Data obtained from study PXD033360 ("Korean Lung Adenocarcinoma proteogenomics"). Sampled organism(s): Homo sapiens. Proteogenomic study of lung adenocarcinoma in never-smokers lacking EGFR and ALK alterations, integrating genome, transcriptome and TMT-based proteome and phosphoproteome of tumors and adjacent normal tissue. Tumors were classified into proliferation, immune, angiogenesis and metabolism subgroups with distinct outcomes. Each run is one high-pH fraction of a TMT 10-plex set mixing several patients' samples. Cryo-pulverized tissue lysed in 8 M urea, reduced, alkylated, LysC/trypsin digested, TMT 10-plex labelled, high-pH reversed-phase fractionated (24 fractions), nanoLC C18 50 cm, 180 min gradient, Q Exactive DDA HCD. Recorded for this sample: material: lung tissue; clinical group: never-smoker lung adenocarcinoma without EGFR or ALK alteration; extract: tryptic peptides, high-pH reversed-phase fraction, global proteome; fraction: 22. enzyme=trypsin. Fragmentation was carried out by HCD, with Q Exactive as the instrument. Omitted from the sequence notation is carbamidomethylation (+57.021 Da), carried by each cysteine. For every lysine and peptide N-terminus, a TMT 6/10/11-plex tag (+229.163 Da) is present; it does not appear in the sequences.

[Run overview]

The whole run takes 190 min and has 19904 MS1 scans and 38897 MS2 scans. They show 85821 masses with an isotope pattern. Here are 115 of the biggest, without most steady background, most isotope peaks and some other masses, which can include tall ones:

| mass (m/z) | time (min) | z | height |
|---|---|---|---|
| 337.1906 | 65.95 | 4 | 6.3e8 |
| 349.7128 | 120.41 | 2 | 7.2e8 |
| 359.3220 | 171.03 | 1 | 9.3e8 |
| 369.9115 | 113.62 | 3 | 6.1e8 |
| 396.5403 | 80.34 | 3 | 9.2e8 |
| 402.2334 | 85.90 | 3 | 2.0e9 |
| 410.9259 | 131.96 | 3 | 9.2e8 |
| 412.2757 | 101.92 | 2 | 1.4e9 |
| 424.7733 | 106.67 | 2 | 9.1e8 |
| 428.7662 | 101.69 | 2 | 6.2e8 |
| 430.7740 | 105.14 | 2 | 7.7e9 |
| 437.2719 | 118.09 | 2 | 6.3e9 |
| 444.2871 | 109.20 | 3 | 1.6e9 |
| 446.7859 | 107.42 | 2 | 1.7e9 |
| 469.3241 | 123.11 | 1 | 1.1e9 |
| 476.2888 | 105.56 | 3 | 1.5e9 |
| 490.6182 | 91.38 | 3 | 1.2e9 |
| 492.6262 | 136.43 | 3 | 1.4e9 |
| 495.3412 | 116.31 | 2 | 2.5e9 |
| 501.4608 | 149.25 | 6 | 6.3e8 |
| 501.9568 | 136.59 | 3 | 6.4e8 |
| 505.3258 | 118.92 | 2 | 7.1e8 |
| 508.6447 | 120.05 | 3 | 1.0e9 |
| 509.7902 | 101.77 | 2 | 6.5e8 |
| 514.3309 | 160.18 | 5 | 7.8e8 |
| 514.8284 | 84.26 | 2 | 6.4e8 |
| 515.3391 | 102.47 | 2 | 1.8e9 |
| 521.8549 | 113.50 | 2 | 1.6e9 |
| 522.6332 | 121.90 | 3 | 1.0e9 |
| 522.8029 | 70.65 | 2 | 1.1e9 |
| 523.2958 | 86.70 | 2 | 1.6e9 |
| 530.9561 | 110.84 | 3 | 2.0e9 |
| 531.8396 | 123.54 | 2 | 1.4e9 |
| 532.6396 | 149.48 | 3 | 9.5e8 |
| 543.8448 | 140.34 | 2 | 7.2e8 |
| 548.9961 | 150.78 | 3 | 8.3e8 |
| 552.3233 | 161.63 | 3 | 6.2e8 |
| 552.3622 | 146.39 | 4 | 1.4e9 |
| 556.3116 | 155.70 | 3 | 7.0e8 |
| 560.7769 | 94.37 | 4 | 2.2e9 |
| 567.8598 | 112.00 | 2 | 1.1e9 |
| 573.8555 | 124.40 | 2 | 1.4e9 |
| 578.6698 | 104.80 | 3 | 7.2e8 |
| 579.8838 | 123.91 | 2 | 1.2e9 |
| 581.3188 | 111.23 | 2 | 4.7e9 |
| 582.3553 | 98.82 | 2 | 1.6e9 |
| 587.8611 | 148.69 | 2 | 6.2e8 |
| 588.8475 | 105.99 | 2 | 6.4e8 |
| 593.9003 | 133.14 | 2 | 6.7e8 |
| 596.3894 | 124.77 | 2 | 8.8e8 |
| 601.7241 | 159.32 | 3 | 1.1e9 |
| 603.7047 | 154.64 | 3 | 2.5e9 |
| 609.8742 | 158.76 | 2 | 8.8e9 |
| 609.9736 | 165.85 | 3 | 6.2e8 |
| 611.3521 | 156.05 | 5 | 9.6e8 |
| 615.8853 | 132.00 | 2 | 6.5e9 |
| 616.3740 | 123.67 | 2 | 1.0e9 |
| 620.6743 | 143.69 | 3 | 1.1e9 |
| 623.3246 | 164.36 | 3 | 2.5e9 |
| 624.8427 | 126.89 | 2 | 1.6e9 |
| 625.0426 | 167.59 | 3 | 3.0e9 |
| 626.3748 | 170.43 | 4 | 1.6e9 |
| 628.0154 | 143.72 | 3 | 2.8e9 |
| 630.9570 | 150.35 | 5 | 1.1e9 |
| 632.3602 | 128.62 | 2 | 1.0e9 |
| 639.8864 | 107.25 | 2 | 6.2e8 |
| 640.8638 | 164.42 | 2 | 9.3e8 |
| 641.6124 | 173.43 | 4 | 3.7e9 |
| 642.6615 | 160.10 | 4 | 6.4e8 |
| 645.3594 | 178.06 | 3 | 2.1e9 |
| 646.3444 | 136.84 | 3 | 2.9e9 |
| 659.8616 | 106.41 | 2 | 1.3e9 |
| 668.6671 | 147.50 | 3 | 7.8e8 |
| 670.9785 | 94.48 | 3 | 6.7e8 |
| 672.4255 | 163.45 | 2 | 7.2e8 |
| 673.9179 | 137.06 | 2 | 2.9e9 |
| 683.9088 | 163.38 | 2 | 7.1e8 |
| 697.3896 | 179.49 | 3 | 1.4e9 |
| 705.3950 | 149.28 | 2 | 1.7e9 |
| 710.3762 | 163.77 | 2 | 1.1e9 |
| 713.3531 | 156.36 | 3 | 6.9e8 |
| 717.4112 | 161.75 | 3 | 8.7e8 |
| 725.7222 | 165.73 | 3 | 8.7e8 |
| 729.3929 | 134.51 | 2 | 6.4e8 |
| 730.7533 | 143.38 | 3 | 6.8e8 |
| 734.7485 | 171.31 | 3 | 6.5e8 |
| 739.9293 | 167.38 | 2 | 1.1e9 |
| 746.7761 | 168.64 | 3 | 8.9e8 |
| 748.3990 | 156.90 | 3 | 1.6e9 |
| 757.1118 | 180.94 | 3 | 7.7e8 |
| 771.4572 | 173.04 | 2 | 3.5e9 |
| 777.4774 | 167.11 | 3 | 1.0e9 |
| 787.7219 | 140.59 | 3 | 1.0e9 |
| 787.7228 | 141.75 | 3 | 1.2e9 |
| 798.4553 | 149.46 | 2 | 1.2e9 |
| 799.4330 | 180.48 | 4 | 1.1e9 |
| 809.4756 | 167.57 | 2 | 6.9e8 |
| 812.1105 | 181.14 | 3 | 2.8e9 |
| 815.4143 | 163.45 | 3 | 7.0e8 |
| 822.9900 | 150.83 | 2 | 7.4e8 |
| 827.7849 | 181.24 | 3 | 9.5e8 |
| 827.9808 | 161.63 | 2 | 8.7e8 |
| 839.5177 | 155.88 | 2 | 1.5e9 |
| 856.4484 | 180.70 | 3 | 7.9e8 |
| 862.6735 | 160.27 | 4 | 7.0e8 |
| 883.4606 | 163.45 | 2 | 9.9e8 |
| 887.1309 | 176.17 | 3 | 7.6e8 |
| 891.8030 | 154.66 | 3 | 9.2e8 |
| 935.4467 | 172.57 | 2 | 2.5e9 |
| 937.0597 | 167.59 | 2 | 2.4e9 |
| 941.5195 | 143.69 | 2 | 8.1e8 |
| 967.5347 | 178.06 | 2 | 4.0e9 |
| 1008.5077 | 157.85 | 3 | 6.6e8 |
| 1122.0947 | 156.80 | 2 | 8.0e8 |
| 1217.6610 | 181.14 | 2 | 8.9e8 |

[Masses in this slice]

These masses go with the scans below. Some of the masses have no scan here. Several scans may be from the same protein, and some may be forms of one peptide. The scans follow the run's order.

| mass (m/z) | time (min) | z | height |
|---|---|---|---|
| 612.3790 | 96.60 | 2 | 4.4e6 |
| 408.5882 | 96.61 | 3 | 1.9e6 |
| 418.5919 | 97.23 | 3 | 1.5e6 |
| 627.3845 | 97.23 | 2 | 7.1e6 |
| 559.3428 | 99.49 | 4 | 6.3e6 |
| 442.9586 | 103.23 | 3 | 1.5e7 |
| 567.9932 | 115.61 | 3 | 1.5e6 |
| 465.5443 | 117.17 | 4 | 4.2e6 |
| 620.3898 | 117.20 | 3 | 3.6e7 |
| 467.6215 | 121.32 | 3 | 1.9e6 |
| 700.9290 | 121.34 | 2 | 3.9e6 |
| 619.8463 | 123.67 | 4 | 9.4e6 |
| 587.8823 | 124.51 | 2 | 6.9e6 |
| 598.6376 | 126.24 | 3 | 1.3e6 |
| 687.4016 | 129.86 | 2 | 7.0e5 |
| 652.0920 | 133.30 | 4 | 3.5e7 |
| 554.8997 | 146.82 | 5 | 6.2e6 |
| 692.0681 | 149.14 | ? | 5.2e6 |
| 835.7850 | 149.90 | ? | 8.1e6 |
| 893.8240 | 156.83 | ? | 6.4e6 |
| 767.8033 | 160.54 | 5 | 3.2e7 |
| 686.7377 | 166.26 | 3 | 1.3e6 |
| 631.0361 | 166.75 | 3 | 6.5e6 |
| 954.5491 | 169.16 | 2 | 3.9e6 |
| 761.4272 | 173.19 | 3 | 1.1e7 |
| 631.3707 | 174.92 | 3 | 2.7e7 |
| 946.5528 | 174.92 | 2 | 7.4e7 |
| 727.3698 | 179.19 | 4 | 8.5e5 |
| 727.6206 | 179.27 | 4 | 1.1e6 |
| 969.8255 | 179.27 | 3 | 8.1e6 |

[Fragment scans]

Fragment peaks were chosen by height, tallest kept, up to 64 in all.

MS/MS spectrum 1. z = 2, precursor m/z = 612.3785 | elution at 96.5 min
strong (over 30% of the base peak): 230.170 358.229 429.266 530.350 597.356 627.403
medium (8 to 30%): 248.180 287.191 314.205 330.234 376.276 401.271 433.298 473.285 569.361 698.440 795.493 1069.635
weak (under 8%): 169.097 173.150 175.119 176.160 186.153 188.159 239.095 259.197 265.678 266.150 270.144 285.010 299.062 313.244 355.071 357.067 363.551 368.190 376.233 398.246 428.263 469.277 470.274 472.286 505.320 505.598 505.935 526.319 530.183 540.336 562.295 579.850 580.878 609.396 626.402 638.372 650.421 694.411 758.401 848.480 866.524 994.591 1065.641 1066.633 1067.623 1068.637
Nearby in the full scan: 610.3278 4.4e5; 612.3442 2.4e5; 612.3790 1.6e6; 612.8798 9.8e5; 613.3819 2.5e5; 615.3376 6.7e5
Rank 1: GAAPAPPGK [99%]
Fragment matches: internal AP 169.097, whole tag 230.170, a1 259.197, internal PAP 266.150, b1 287.191, y4++ 314.205, a2 330.234, b2 358.229, y1 376.276, y6++ 398.246, a3 401.271, b3 429.266, y2 433.298, b4 526.319, y3 530.350, a5 569.361, b5 597.356, y4-H2O 609.396, y4 627.403, b6 694.411, y5 698.440, y6 795.493, b8 848.480, y7 866.524

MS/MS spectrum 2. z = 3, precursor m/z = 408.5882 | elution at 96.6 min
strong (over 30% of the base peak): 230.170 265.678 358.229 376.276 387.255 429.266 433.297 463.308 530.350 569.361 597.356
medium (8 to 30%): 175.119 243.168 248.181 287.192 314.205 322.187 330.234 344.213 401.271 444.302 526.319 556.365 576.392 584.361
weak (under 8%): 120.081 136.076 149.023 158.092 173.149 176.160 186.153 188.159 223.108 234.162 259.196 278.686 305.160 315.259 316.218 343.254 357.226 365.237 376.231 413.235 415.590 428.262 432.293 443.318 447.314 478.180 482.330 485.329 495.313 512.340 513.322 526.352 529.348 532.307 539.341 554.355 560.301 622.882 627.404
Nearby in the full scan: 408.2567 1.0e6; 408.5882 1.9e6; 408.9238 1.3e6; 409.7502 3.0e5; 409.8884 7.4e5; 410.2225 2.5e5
The same neutral mass as scan 1, in a different charge state and at about the same time. Recurring here: that scan's b3, b4, b5, y1, y2, y3, y4 and y4++.
Rank 1: GAAPAPPGK [99%]
Fragment matches: whole tag 230.170, a1 259.196, y3++ 265.678, b1 287.192, y4++ 314.205, a2 330.234, b2 358.229, y1 376.276, a3 401.271, b3 429.266, y2 433.297, y3-H2O 512.340, y3-NH3 513.322, b4 526.319, y3 530.350, a5 569.361, b5 597.356, y4 627.404

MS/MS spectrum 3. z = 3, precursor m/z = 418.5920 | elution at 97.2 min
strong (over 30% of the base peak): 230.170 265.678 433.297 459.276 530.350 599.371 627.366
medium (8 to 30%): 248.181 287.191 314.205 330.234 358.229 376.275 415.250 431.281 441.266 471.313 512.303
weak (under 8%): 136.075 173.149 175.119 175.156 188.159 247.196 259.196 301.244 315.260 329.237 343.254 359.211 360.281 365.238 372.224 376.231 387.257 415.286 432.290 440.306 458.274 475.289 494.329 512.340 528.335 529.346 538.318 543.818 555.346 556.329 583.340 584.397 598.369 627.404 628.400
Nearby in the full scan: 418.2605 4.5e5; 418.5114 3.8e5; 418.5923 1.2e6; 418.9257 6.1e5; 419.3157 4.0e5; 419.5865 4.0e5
Rank 1: GATPAPPGK [99%]
Fragment matches: whole tag 230.170, a1 259.196, y3++ 265.678, b1 287.191, y4++ 314.205, a2 330.234, b2 358.229, y1 376.275, y2-H2O 415.286, a3 431.281, y2 433.297, b3-H2O 441.266, b3 459.276, y8-H2O++ 475.289, y3-H2O 512.340, a4 528.335, y3 530.350, b4-H2O 538.318, b4 556.329, a5 599.371, b5 627.366, y4 627.404

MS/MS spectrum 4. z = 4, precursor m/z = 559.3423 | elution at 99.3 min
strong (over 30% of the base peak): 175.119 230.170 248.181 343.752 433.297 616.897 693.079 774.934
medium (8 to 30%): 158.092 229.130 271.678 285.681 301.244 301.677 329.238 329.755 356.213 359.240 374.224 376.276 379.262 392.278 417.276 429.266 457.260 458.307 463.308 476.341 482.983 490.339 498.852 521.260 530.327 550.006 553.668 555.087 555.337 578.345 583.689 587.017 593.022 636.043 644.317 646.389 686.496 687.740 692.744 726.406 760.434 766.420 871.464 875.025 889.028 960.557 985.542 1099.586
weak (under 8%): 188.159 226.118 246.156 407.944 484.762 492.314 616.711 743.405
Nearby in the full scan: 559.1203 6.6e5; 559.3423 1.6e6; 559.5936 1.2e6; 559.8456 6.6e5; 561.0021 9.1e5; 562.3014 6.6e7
Rank 1: VKPPVRNPQNSTVLAR [99%]
Fragment matches: y1-NH3 158.092, y1 175.119, internal PQ 226.118, y2-NH3 229.130, whole tag 230.170, y2 246.156, a1 301.244, b1 329.238, b2++ 343.752, y3 359.240, b6+++ 379.262, b3++ 392.278, b7+++ 417.276, y4 458.307, y9-NH3++ 484.762, b5++ 490.339, b9+++ 492.314, b10+++ 530.327, precursor-NH3++++ 555.087, precursor-NH3++++ 13C 555.337, b12+++ 593.022, b7-NH3++ 616.897, y15+++ 636.043, y6 646.389, b2 686.496, y13++ 726.406, y7-NH3 743.405, y7 760.434, y14-NH3++ 766.420, y14++ 774.934, y8-NH3 871.464, b12++ 889.028, y9 985.542, y10 1099.586

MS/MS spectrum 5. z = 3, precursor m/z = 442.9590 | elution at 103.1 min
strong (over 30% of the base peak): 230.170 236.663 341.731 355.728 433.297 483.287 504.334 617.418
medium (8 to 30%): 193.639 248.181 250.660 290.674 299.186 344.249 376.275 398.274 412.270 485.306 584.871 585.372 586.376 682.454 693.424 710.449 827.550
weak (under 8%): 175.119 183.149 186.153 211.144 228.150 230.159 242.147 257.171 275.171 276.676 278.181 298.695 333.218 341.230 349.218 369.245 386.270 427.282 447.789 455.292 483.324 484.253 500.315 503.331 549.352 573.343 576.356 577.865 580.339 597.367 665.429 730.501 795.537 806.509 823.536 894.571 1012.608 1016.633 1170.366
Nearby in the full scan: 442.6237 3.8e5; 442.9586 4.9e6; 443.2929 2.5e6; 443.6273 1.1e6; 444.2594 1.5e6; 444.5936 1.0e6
Rank 1: RNPLIAGK [99%]
Fragment matches: internal PL-CO 183.149, b1++ 193.639, internal PL 211.144, whole tag 230.170, b2-NH3++ 242.147, b2++ 250.660, b3-NH3++ 290.674, b3++ 299.186, b4++ 355.728, y1 376.275, b1 386.270, b5++ 412.270, y2 433.297, b6++ 447.789, b2-NH3 483.287, b2 500.315, y3 504.334, b3-NH3 580.339, b3 597.367, y4 617.418, a4 682.454, b4-NH3 693.424, b4 710.449, y5 730.501, a5 795.537, b5-NH3 806.509, b5 823.536, y6 827.550, b6 894.571

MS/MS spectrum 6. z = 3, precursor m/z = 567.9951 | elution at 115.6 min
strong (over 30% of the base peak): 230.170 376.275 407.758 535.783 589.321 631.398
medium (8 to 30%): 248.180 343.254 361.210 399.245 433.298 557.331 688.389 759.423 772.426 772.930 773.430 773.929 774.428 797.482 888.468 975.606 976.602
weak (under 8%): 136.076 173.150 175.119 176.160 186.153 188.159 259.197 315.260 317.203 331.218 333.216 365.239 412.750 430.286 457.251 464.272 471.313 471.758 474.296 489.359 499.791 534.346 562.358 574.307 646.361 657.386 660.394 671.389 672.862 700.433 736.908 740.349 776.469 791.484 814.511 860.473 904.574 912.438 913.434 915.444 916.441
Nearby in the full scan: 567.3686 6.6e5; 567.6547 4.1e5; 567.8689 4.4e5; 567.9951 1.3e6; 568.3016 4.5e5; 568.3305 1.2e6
Rank 1: MIDVAEPGQRK [99%]
Fragment matches: whole tag 230.170, a1 333.216, b1 361.210, y1 376.275, y5-NH3++ 399.245, y5++ 407.758, b2 474.296, y8++ 557.331, b3 589.321, a4 660.394, y10++ 671.389, b4 688.389, y4-NH3 700.433, b5 759.423, y5-NH3 797.482, y5 814.511, a6 860.473, b6 888.468

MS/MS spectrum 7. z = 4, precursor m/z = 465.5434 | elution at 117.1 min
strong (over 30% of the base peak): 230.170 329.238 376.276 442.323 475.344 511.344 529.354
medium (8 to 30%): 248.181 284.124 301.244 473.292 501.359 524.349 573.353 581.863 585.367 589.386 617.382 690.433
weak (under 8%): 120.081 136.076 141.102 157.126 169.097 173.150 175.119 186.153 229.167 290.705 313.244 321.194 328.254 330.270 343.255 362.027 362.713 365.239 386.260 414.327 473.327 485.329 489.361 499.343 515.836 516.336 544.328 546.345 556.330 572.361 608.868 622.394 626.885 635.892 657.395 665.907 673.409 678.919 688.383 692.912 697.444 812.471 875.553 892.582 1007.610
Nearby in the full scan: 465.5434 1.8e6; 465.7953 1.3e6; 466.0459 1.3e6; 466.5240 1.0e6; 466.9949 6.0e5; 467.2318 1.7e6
Rank 1: VLSPADKTNVK [99%]
Fragment matches: internal PA-CO 141.102, internal PA 169.097, whole tag 230.170, internal PAD 284.124, a1 301.244, b1 329.238, y1 376.276, a2 414.327, b2 442.323, internal DK 473.292, y2 475.344, a3 501.359, b3-H2O 511.344, y5-NH3++ 515.836, y5-NH3++ 13C 516.336, y5++ 524.349, b3 529.354, internal ADK 544.328, y3-NH3 572.361, y6-NH3++ 573.353, y6++ 581.863, b7++ 585.367, y3 589.386, y7-NH3++ 608.868, y7++ 617.382, b8-H2O++ 626.885, b8++ 635.892, y8-NH3++ 657.395, y8++ 665.907, y4-NH3 673.409, internal DKTN 688.383, y4 690.433, b9++ 692.912, b5 697.444, b6 812.471

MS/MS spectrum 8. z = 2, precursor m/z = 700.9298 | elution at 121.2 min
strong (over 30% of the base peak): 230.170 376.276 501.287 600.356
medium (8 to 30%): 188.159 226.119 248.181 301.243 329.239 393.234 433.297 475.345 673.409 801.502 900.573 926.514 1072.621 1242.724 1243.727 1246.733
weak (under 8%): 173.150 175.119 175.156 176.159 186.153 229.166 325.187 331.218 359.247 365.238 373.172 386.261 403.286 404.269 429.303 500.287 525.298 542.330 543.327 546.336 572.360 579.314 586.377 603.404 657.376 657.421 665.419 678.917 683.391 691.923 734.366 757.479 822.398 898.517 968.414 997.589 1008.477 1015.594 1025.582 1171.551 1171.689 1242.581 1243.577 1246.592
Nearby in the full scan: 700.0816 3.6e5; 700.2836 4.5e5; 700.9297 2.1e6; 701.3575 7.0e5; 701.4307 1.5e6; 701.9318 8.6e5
Rank 1: VGDVTPQVK [99%]
Fragment matches: internal PQ 226.119, whole tag 230.170, a1 301.243, internal PQV 325.187, b1 329.239, y1-NH3 359.247, internal GDVT 373.172, y1 376.276, b2 386.261, y2 475.345, b3 501.287, a4 572.360, y3-NH3 586.377, b4 600.356, y3 603.404, b5-H2O 683.391, precursor-H2O++ 691.923, y5 801.502, a7 898.517, y6 900.573, b7 926.514, y7-H2O 997.589, y7 1015.594, b8 1025.582, y8 1072.621

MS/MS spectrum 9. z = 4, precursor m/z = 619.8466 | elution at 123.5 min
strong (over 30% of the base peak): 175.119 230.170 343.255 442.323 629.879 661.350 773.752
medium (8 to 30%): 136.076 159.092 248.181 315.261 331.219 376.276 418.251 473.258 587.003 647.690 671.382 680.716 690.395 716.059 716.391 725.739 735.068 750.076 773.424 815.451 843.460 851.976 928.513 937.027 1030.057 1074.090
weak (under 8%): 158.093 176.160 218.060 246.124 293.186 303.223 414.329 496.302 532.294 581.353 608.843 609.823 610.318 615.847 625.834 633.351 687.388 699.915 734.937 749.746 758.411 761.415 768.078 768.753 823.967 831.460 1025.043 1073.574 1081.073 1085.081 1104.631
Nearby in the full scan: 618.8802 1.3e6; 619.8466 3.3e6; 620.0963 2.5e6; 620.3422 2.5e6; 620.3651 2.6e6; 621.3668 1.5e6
Rank 1: TSWGLGCARPNKPGVYVR [99%]
Fragment matches: imm. Y 136.076, y1-NH3 158.093, imm. W 159.092, y1 175.119, internal GC 218.060, whole tag 230.170, a1 303.223, b1 331.219, b2 418.251, y8++ 581.353, b9++ 609.823, y9++ 629.879, b14+++ 647.690, b4 661.350, b15+++ 680.716, y6 690.395, y17+++ 716.059, y17+++ 13C 716.391, y11-NH3++ 734.937, b16+++ 735.068, b6 831.460, y13-NH3++ 843.460, y13++ 851.976, y15-NH3++ 928.513, y15++ 937.027, y16++ 1030.057, y17++ 1073.574

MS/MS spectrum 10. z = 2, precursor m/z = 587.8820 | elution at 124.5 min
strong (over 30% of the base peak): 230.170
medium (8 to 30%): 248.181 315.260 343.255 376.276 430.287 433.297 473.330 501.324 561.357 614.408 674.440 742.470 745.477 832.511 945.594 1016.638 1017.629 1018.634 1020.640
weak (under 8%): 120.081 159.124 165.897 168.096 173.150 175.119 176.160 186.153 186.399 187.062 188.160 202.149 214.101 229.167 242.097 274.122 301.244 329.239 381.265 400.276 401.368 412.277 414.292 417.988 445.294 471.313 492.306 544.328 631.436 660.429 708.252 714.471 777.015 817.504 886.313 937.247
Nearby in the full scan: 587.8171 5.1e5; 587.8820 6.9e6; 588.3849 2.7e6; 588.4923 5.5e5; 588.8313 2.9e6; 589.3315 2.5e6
Rank 1: ISALQGK [99%]
Fragment matches: whole tag 230.170, a1 315.260, b1 343.255, y1 376.276, b2-H2O 412.277, b2 430.287, y2 433.297, a3 473.330, b3 501.324, y3-NH3 544.328, y3 561.357, b4 614.408, y4 674.440, a5 714.471, b5 742.470, y5 745.477, y6 832.511

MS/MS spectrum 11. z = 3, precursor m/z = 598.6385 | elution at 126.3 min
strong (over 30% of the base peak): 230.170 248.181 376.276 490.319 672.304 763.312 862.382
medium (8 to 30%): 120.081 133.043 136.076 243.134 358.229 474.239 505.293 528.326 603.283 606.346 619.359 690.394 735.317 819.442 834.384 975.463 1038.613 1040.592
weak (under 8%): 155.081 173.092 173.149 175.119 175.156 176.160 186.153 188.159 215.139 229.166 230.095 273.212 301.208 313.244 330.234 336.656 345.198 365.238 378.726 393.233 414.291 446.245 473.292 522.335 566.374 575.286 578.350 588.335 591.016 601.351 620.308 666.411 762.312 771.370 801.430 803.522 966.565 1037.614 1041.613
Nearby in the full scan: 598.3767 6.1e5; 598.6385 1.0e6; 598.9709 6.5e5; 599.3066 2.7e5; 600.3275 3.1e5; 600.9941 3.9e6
Rank 1: DEECVLEAENK [99%]
Fragment matches: imm. C(cam) 133.043, whole tag 230.170, b1 345.198, y1 376.276, a2 446.245, y2-NH3 473.292, b2 474.239, y2 490.319, a3 575.286, y3-H2O 601.351, b3 603.283, y3 619.359, y4 690.394, a4 735.317, b4 763.312, y5-H2O 801.430, y5 819.442, a5 834.384, b5 862.382, b6 975.463

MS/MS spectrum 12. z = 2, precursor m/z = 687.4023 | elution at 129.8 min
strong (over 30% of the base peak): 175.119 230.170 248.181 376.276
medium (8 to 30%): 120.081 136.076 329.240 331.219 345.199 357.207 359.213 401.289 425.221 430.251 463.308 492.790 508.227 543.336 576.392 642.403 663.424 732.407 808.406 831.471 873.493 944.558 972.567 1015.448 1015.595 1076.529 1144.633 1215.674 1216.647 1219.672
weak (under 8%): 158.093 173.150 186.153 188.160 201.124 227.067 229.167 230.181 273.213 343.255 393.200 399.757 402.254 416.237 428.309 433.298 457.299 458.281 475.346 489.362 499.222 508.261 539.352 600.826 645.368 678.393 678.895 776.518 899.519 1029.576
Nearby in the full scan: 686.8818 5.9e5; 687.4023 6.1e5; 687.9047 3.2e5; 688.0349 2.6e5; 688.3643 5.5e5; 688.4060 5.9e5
Rank 1: EALVSSGVLNR [99%]
Fragment matches: y1-NH3 158.093, y1 175.119, whole tag 230.170, a1 331.219, b1 359.213, a2 402.254, y8++ 416.237, b2 430.251, b3 543.336, b4 642.403, y6 645.368, precursor-H2O++ 678.393, precursor-NH3++ 678.895, y7 732.407, y8 831.471, b7 873.493, y9 944.558, b8 972.567, y10 1015.595

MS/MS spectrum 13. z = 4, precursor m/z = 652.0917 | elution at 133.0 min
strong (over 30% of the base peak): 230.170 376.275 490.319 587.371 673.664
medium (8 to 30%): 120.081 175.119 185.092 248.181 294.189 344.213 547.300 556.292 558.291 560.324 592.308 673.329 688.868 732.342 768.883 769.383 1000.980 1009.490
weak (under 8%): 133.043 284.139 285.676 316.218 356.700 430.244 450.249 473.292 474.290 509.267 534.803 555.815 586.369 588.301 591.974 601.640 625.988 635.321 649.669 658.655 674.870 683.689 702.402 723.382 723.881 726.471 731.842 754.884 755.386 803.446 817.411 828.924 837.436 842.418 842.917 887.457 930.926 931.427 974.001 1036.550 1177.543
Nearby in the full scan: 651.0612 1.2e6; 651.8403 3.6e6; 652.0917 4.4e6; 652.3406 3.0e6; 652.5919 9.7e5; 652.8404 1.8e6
Rank 1: NPDRELRPWCFTTDPNK at M+1 [99%]
Fragment matches: imm. F 120.081, imm. C(cam) 133.043, whole tag 230.170, internal PW 284.139, y3-NH3++ 285.676, y3++ 294.189, a1 316.218, b1 344.213, b4++ 356.700, y1 376.275, y2-NH3 473.292, y2 490.319, b7-NH3++ 547.300, b7++ 555.815, b3 556.292, y3 587.371, b14+++ 673.329, b14+++ 13C 673.664, y14+++ 683.689, b9-NH3++ 688.868, y4 702.402, b10-NH3++ 768.883, b10-NH3++ 13C 769.383, y5 803.446, y11-NH3++ 817.411, b11-NH3++ 842.418, b11-NH3++ 13C 842.917, b14-NH3++ 1000.980, b14++ 1009.490

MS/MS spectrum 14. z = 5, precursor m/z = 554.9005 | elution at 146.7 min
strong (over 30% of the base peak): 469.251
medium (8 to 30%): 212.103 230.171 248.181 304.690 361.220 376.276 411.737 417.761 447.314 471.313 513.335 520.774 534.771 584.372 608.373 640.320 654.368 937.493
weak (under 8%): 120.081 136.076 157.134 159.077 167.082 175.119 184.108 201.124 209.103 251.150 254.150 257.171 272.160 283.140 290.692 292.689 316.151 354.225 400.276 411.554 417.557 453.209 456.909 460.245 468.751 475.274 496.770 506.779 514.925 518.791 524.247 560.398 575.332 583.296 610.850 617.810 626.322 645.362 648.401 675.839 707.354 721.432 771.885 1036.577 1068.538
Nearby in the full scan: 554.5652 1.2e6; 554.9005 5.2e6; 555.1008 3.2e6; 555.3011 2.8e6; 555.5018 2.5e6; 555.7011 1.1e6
Rank 1: AVAHVDDMPNALSALSDLHAHK [99%]
Fragment matches: internal SA 159.077, internal PN-CO 184.108, internal LS 201.124, internal AH 209.103, internal PN 212.103, whole tag 230.171, internal LH 251.150, internal ALS-H2O 254.150, y2++ 257.171, internal ALS 272.160, internal PNA 283.140, y3++ 292.689, b4++ 304.690, internal LSD 316.151, b5++ 354.225, y4++ 361.220, y1 376.276, b2 400.276, b6++ 411.737, y5++ 417.761, internal SDLH 453.209, b7-H2O++ 460.245, b7++ 469.251, b3 471.313, y6++ 475.274, y2 513.335, y7++ 518.791, b8++ 534.771, y8++ 575.332, b9++ 583.296, y3 584.372, b4 608.373, y9++ 610.850, b10++ 640.320, y10-H2O++ 645.362, y10++ 654.368, b11++ 675.839, y4 721.432, b7 937.493, y7 1036.577, b8 1068.538

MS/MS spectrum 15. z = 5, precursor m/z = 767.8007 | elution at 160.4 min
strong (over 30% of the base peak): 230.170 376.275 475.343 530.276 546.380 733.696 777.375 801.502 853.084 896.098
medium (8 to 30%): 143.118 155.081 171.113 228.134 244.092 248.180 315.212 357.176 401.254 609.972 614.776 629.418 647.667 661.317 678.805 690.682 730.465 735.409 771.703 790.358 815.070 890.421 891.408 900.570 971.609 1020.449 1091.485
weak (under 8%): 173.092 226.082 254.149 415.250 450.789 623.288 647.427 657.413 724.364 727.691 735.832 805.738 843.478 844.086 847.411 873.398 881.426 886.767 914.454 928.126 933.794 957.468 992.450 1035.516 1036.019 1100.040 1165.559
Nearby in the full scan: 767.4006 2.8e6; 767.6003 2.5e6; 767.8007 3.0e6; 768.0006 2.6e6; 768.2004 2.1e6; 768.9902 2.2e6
Rank 1: GQDMETEAHQNKLEEMINELAVAM(+15.99)TAVK at M+1 [90%] or GQDMETEAHQNKLEEM(+15.99)INELAVAMTAVK at M+1 [5%]
The doubt is over which residue is modified.
Fragment matches (first sequence): internal AV-CO 143.118, internal TA-H2O 155.081, internal AV 171.113, internal TA 173.092, internal IN 228.134, whole tag 230.170, internal QD 244.092, y4-H2O++ 315.212, internal INE 357.176, y1 376.275, b2 415.250, y2 475.343, b3 530.276, y3 546.380, b12+++ 609.972, b9++ 614.776, y4-H2O 629.418, y4 647.427, b13+++ 647.667, b4 661.317, b10++ 678.805, b14+++ 690.682, y5-CH4SO 730.465, b15+++ 733.696, b11++ 735.832, b16+++ 777.375, b5 790.358, y6-CH4SO 801.502, b17+++ 815.070, b18+++ 853.084, b6-H2O 873.398, b6 891.408, b19+++ 896.098, y7-CH4SO 900.570, b12++ 914.454, b20+++ 933.794, b21+++ 957.468, y8-CH4SO 971.609, a7 992.450, b7 1020.449, b14++ 1035.516, b14++ 13C 1036.019, b8 1091.485, b15++ 1100.040, b16++ 1165.559

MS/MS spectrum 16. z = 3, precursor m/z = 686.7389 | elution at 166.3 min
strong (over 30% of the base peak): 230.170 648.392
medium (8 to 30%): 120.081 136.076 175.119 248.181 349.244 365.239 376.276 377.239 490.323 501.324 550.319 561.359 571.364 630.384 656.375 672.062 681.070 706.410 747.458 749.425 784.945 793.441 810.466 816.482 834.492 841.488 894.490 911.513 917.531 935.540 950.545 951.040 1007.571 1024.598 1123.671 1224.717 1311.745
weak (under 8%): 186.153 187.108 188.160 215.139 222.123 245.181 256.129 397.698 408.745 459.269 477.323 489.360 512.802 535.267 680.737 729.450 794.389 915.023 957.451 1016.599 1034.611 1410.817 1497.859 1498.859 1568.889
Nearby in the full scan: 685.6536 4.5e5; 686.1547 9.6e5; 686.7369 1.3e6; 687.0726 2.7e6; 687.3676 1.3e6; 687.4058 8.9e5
Rank 1: FLASVSTVLTS(+27.99)KYR [85%]
Fragment matches: imm. F 120.081, imm. Y 136.076, y1 175.119, internal SV 187.108, internal LT 215.139, whole tag 230.170, a1 349.244, b1 377.239, b2 490.323, y6++ 512.802, b3 561.359, b4-H2O 630.384, b4 648.392, y9++ 656.375, precursor-H2O+++ 680.737, precursor-H2O+++ 13C 681.070, b5-H2O 729.450, b5 747.458, y11++ 749.425, y12++ 784.945, y4-NH3 793.441, y4 810.466, b6-H2O 816.482, b6 834.492, y13++ 841.488, y5-NH3 894.490, y5 911.513, b7-H2O 917.531, b7 935.540, y6-NH3 1007.571, b8-H2O 1016.599, y6 1024.598, b8 1034.611, y7 1123.671, y8 1224.717, y9 1311.745, y10 1410.817, y11 1497.859, y11 13C 1498.859, y12 1568.889

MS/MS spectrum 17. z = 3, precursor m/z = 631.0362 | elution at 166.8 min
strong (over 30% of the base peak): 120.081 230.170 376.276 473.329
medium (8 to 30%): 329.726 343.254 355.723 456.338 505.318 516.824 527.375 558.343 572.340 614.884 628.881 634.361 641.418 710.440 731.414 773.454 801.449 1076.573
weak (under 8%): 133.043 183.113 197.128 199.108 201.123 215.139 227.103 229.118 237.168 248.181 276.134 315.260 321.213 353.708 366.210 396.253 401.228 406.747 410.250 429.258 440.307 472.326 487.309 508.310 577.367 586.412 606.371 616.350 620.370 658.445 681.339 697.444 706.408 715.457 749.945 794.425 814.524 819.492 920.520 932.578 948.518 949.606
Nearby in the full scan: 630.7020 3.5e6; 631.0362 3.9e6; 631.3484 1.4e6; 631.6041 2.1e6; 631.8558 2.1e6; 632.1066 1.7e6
Rank 1: LLANCFQVEIPK at M+1 [99%]
Fragment matches: imm. F 120.081, imm. C(cam) 133.043, internal VE-CO 201.123, internal VE 229.118, whole tag 230.170, y2++ 237.168, internal FQ 276.134, a1 315.260, b1 343.254, y1 376.276, b2 456.338, y2 473.329, b3 527.375, y3 586.412, b4 641.418, y4-H2O 697.444, y4 715.457, a5 773.454, b5 801.449, y5 814.524, a6 920.520, b6 948.518, b7 1076.573

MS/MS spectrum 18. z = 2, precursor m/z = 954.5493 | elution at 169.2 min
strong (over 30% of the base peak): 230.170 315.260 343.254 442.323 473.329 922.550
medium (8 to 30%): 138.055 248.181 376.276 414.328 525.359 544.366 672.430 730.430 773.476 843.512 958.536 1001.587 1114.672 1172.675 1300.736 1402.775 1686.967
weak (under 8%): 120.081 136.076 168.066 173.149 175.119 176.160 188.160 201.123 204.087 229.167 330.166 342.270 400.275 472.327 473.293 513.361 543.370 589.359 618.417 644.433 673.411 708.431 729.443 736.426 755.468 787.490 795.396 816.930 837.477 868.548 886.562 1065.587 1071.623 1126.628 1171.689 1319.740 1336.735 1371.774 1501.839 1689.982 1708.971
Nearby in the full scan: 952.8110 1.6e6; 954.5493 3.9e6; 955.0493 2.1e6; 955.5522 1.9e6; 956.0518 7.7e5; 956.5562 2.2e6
Rank 1: IVM(+15.99)FTIDIGEAPK [99%]
Fragment matches: imm. F 120.081, whole tag 230.170, a1 315.260, internal TID 330.166, b1 343.254, y1 376.276, a2 414.328, b2 442.323, y2 473.329, b3-CH4SO 525.359, y3 544.366, b3 589.359, b4-CH4SO 672.430, y4 673.411, a4 708.431, y5 730.430, b4 736.426, b5-CH4SO 773.476, b5 837.477, y6 843.512, b6-CH4SO 886.562, precursor-CH4SO++ 922.550, y7 958.536, b7-CH4SO 1001.587, b7 1065.587, y8 1071.623, b8-CH4SO 1114.672, b9-CH4SO 1171.689, y9 1172.675, b10-CH4SO 1300.736, y10 1319.740, b11-CH4SO 1371.774, y11-CH4SO 1402.775, y12-CH4SO 1501.839

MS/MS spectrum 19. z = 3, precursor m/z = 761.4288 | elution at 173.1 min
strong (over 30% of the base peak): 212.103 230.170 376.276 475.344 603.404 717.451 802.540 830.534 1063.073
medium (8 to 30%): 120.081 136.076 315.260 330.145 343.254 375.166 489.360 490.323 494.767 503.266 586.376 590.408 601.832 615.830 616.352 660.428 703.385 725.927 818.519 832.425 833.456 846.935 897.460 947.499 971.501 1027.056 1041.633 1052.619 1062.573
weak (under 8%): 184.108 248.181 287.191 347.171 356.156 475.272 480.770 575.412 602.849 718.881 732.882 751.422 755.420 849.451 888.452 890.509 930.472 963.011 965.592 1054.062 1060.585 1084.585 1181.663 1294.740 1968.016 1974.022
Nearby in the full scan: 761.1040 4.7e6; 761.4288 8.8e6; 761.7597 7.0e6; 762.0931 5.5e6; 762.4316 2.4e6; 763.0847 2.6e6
Rank 1: GSELSERIESFVETLK [99%]
Fragment matches: imm. F 120.081, whole tag 230.170, b1 287.191, y1 376.276, a3 475.272, y2 489.360, b7++ 494.767, b3 503.266, y3 590.408, b9++ 615.830, b4 616.352, b5 703.385, y10++ 725.927, b11++ 732.882, precursor-H2O+++ 755.420, y5 818.519, b6 832.425, b13++ 846.935, b14-H2O++ 888.452, y13++ 890.509, b14++ 897.460, y6 965.592, b7-NH3 971.501, y7 1052.619, b8-NH3 1084.585, y8 1181.663, y9 1294.740

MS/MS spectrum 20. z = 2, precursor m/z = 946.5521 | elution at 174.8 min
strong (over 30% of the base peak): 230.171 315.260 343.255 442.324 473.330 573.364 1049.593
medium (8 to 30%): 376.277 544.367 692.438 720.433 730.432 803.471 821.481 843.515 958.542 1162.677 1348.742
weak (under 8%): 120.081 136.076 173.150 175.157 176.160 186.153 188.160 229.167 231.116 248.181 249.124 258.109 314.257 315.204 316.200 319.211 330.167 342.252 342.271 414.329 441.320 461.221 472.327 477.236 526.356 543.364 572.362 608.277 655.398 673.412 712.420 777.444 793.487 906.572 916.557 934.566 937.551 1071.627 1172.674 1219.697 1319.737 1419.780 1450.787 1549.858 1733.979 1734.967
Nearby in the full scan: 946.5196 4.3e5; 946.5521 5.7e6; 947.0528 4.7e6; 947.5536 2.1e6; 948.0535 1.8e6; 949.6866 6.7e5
Compared with scan 18, this peptide measures about 15.99 Da lighter. The peaks in common include that scan's y3, y4, y5, y6, y7, y8, y9 and y10. Moved by the same mass: that scan's b3 to 573.364, b4 to 720.433, b5 to 821.481, b7 to 1049.593.
Rank 1: IVMFTIDIGEAPK [99%]
Fragment matches: imm. F 120.081, whole tag 230.171, internal VM 231.116, internal FT 249.124, internal GEA 258.109, a1 315.260, internal TID 330.167, b1 343.255, y1 376.277, a2 414.329, b2 442.324, y2 473.330, internal FTID 477.236, y3-H2O 526.356, y3 544.367, b3 573.364, y4-H2O 655.398, y4 673.412, a4 692.438, y5-H2O 712.420, b4 720.433, y5 730.432, a5 793.487, b5-H2O 803.471, b5 821.481, y6 843.515, a6 906.572, b6-H2O 916.557, b6 934.566, precursor-H2O++ 937.551, y7 958.542, b7 1049.593, y8 1071.627, b8 1162.677, y9 1172.674, b9 1219.697, y10 1319.737, b10 1348.742, b11 1419.780, y11 1450.787, y12 1549.858

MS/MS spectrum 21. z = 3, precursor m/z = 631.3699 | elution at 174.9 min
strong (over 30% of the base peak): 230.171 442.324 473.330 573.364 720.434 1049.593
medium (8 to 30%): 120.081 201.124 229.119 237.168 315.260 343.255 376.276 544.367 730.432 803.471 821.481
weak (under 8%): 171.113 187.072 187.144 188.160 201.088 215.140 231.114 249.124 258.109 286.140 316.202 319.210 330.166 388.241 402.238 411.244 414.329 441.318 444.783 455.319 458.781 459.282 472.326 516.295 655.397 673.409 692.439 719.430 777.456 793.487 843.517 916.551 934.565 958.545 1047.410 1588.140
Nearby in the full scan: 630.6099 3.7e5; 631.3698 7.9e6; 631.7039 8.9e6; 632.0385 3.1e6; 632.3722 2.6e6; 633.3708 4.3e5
The same neutral mass as scan 20, in a different charge state and at about the same time. Recurring here: that scan's b7, y1, y2, y3, y4, y5, y6 and y7.
Rank 1: IVMFTIDIGEAPK [99%]
Fragment matches: imm. F 120.081, internal IG 171.113, internal GE 187.072, internal TI-CO 187.144, internal EA 201.088, internal ID-CO 201.124, internal TI 215.140, internal ID 229.119, whole tag 230.171, internal FT-H2O 231.114, y2++ 237.168, internal FT 249.124, internal GEA 258.109, internal DIG 286.140, a1 315.260, internal TID 330.166, b1 343.255, y1 376.276, a2 414.329, b2 442.324, y2-H2O 455.319, y2 473.330, y3 544.367, b3 573.364, y4-H2O 655.397, y4 673.409, a4 692.439, b4 720.434, y5 730.432, a5 793.487, b5-H2O 803.471, b5 821.481, y6 843.517, b6-H2O 916.551, b6 934.565, y7 958.545, b7 1049.593

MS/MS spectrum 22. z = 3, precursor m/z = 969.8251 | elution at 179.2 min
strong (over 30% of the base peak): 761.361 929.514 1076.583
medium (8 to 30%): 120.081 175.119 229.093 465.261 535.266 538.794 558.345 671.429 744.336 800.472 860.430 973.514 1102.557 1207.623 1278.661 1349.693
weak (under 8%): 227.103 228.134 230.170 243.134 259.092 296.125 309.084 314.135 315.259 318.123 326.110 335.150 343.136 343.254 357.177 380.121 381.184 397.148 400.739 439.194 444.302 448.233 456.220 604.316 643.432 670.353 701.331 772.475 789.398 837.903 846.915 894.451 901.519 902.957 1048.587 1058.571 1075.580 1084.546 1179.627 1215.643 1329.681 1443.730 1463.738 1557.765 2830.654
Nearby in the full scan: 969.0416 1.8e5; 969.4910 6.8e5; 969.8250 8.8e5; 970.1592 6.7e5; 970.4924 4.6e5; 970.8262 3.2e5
Rank 1: LTNLEEFMAANNNLELVPESLCR at M+1 [99%]
Fragment matches: imm. F 120.081, y1 175.119, internal PE 227.103, internal NL 228.134, internal NN 229.093, whole tag 230.170, internal LE 243.134, internal EE 259.092, internal PES-H2O 296.125, internal PES 314.135, a1 315.259, y2-NH3 318.123, y2 335.150, internal NNN 343.136, b1 343.254, internal NLE 357.177, y6++ 381.184, b2 444.302, y3 448.233, internal NNNL 456.220, y4 535.266, b3 558.345, a4 643.432, b4 671.429, y6-NH3 744.336, y6 761.361, a5 772.475, b5 800.472, y7 860.430, a6 901.519, b6 929.514, y8 973.514, a7 1048.587, b7-H2O 1058.571, b7 1076.583, y9-H2O 1084.546, y9 1102.557, a8 1179.627, b8 1207.623, y10 1215.643, b9 1278.661, y11 1329.681, b10 1349.693, y12 1443.730, b11 1463.738, y13 1557.765

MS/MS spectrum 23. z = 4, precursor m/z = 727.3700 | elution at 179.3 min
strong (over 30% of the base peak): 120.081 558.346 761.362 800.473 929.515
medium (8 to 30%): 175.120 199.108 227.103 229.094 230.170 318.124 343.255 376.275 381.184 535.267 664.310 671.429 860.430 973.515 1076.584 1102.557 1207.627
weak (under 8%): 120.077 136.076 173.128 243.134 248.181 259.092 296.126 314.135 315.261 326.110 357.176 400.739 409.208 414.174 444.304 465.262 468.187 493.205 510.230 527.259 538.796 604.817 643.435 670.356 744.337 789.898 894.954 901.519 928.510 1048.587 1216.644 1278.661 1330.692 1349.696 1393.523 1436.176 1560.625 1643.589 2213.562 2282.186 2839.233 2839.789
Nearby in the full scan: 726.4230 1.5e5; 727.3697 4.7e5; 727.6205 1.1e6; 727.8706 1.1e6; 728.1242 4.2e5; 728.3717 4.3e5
Rank 1: LTNLEEFMAANNNLELVPESLCR [99%]
Fragment matches: imm. F 120.081, y1 175.120, internal PE-CO 199.108, internal PE 227.103, internal NN 229.094, whole tag 230.170, internal LE 243.134, internal EE 259.092, internal PES-H2O 296.126, internal PES 314.135, a1 315.261, y2-NH3 318.124, b1 343.255, internal NLE 357.176, y6++ 381.184, internal ANNN 414.174, b2 444.304, y4 535.267, b3 558.346, a4 643.435, y5 664.310, b4 671.429, y6-NH3 744.337, y6 761.362, b5 800.473, y7 860.430, a6 901.519, b6 929.515, y8 973.515, a7 1048.587, b7 1076.584, y9 1102.557, b8 1207.627, b9 1278.661, b10 1349.696

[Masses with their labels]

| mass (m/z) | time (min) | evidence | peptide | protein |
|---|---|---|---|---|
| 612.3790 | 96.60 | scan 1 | GAAPAPPGK | TCOF1 |
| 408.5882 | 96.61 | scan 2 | GAAPAPPGK | TCOF1 |
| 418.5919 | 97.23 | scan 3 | GATPAPPGK | TCOF1 |
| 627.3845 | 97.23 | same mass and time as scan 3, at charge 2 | GATPAPPGK | TCOF1 |
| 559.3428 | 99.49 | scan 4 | VKPPVRNPQNSTVLAR | TCOF1 |
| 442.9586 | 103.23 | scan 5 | RNPLIAGK | SNRPD2 |
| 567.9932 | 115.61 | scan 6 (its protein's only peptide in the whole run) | MIDVAEPGQRK | PUM1 (rests on one peptide) |
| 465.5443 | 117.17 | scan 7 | VLSPADKTNVK | HBA1 (or a close relative) |
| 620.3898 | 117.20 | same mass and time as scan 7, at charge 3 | VLSPADKTNVK | HBA1 (or a close relative) |
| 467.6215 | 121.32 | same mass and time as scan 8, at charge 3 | VGDVTPQVK | TCOF1 |
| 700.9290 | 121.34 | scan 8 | VGDVTPQVK | TCOF1 |
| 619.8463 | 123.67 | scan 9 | TSWGLGCARPNKPGVYVR | PLG |
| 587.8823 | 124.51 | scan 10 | ISALQGK | ZNF638 |
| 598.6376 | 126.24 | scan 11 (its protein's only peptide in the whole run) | DEECVLEAENK | BCAP29 (rests on one peptide) |
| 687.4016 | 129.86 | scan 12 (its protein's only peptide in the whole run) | EALVSSGVLNR | IFT52 (rests on one peptide) |
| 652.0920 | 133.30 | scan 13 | NPDRELRPWCFTTDPNK at M+1 | PLG |
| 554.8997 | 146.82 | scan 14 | AVAHVDDMPNALSALSDLHAHK | HBA1 (or a close relative) |
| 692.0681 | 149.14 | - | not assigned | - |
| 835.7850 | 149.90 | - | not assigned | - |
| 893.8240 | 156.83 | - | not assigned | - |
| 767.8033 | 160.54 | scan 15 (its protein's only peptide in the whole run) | GQDMETEAHQNKLEEMINELAVAM(+15.99)TAVK at M+1 (site uncertain) | TMED2 (rests on one peptide) |
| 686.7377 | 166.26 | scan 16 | FLASVSTVLTS(+27.99)KYR | HBA1 (or a close relative) |
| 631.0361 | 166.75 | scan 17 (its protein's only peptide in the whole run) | LLANCFQVEIPK at M+1 | AGO3 (rests on one peptide) |
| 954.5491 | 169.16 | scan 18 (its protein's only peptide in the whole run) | IVM(+15.99)FTIDIGEAPK | TMED2 (rests on one peptide) |
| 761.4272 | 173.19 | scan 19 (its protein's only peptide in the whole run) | GSELSERIESFVETLK | EIF2B2 (rests on one peptide) |
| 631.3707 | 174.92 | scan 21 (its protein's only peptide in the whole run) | IVMFTIDIGEAPK | TMED2 (rests on one peptide) |
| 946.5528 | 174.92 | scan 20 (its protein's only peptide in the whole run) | IVMFTIDIGEAPK | TMED2 (rests on one peptide) |
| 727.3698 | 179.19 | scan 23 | LTNLEEFMAANNNLELVPESLCR | FLII |
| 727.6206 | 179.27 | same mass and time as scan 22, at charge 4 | LTNLEEFMAANNNLELVPESLCR at M+1 | FLII |
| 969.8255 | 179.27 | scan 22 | LTNLEEFMAANNNLELVPESLCR at M+1 | FLII |

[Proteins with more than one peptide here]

- Scans 1, 2, 3, 4 and 8: 4 peptides of Treacle protein (TCOF1, Q13428). These scans cover residues 245-253, 314-322, 385-393 and 827-842 of its 1488 residues.
- Scans 7, 14 and 16: 3 peptides of Hemoglobin subunit alpha (HBA1, P69905). These scans cover residues 2-12, 70-91 and 129-142 of its 142 residues.
- Scans 9 and 13: 2 peptides of Plasminogen (PLG, P00747). These scans cover residues 236-252 and 778-795 of its 810 residues.
- Scans 15, 18, 20 and 21: 2 peptides of Transmembrane emp24 domain-containing protein 2 (TMED2, Q15363). These scans cover residues 105-145 of its 201 residues.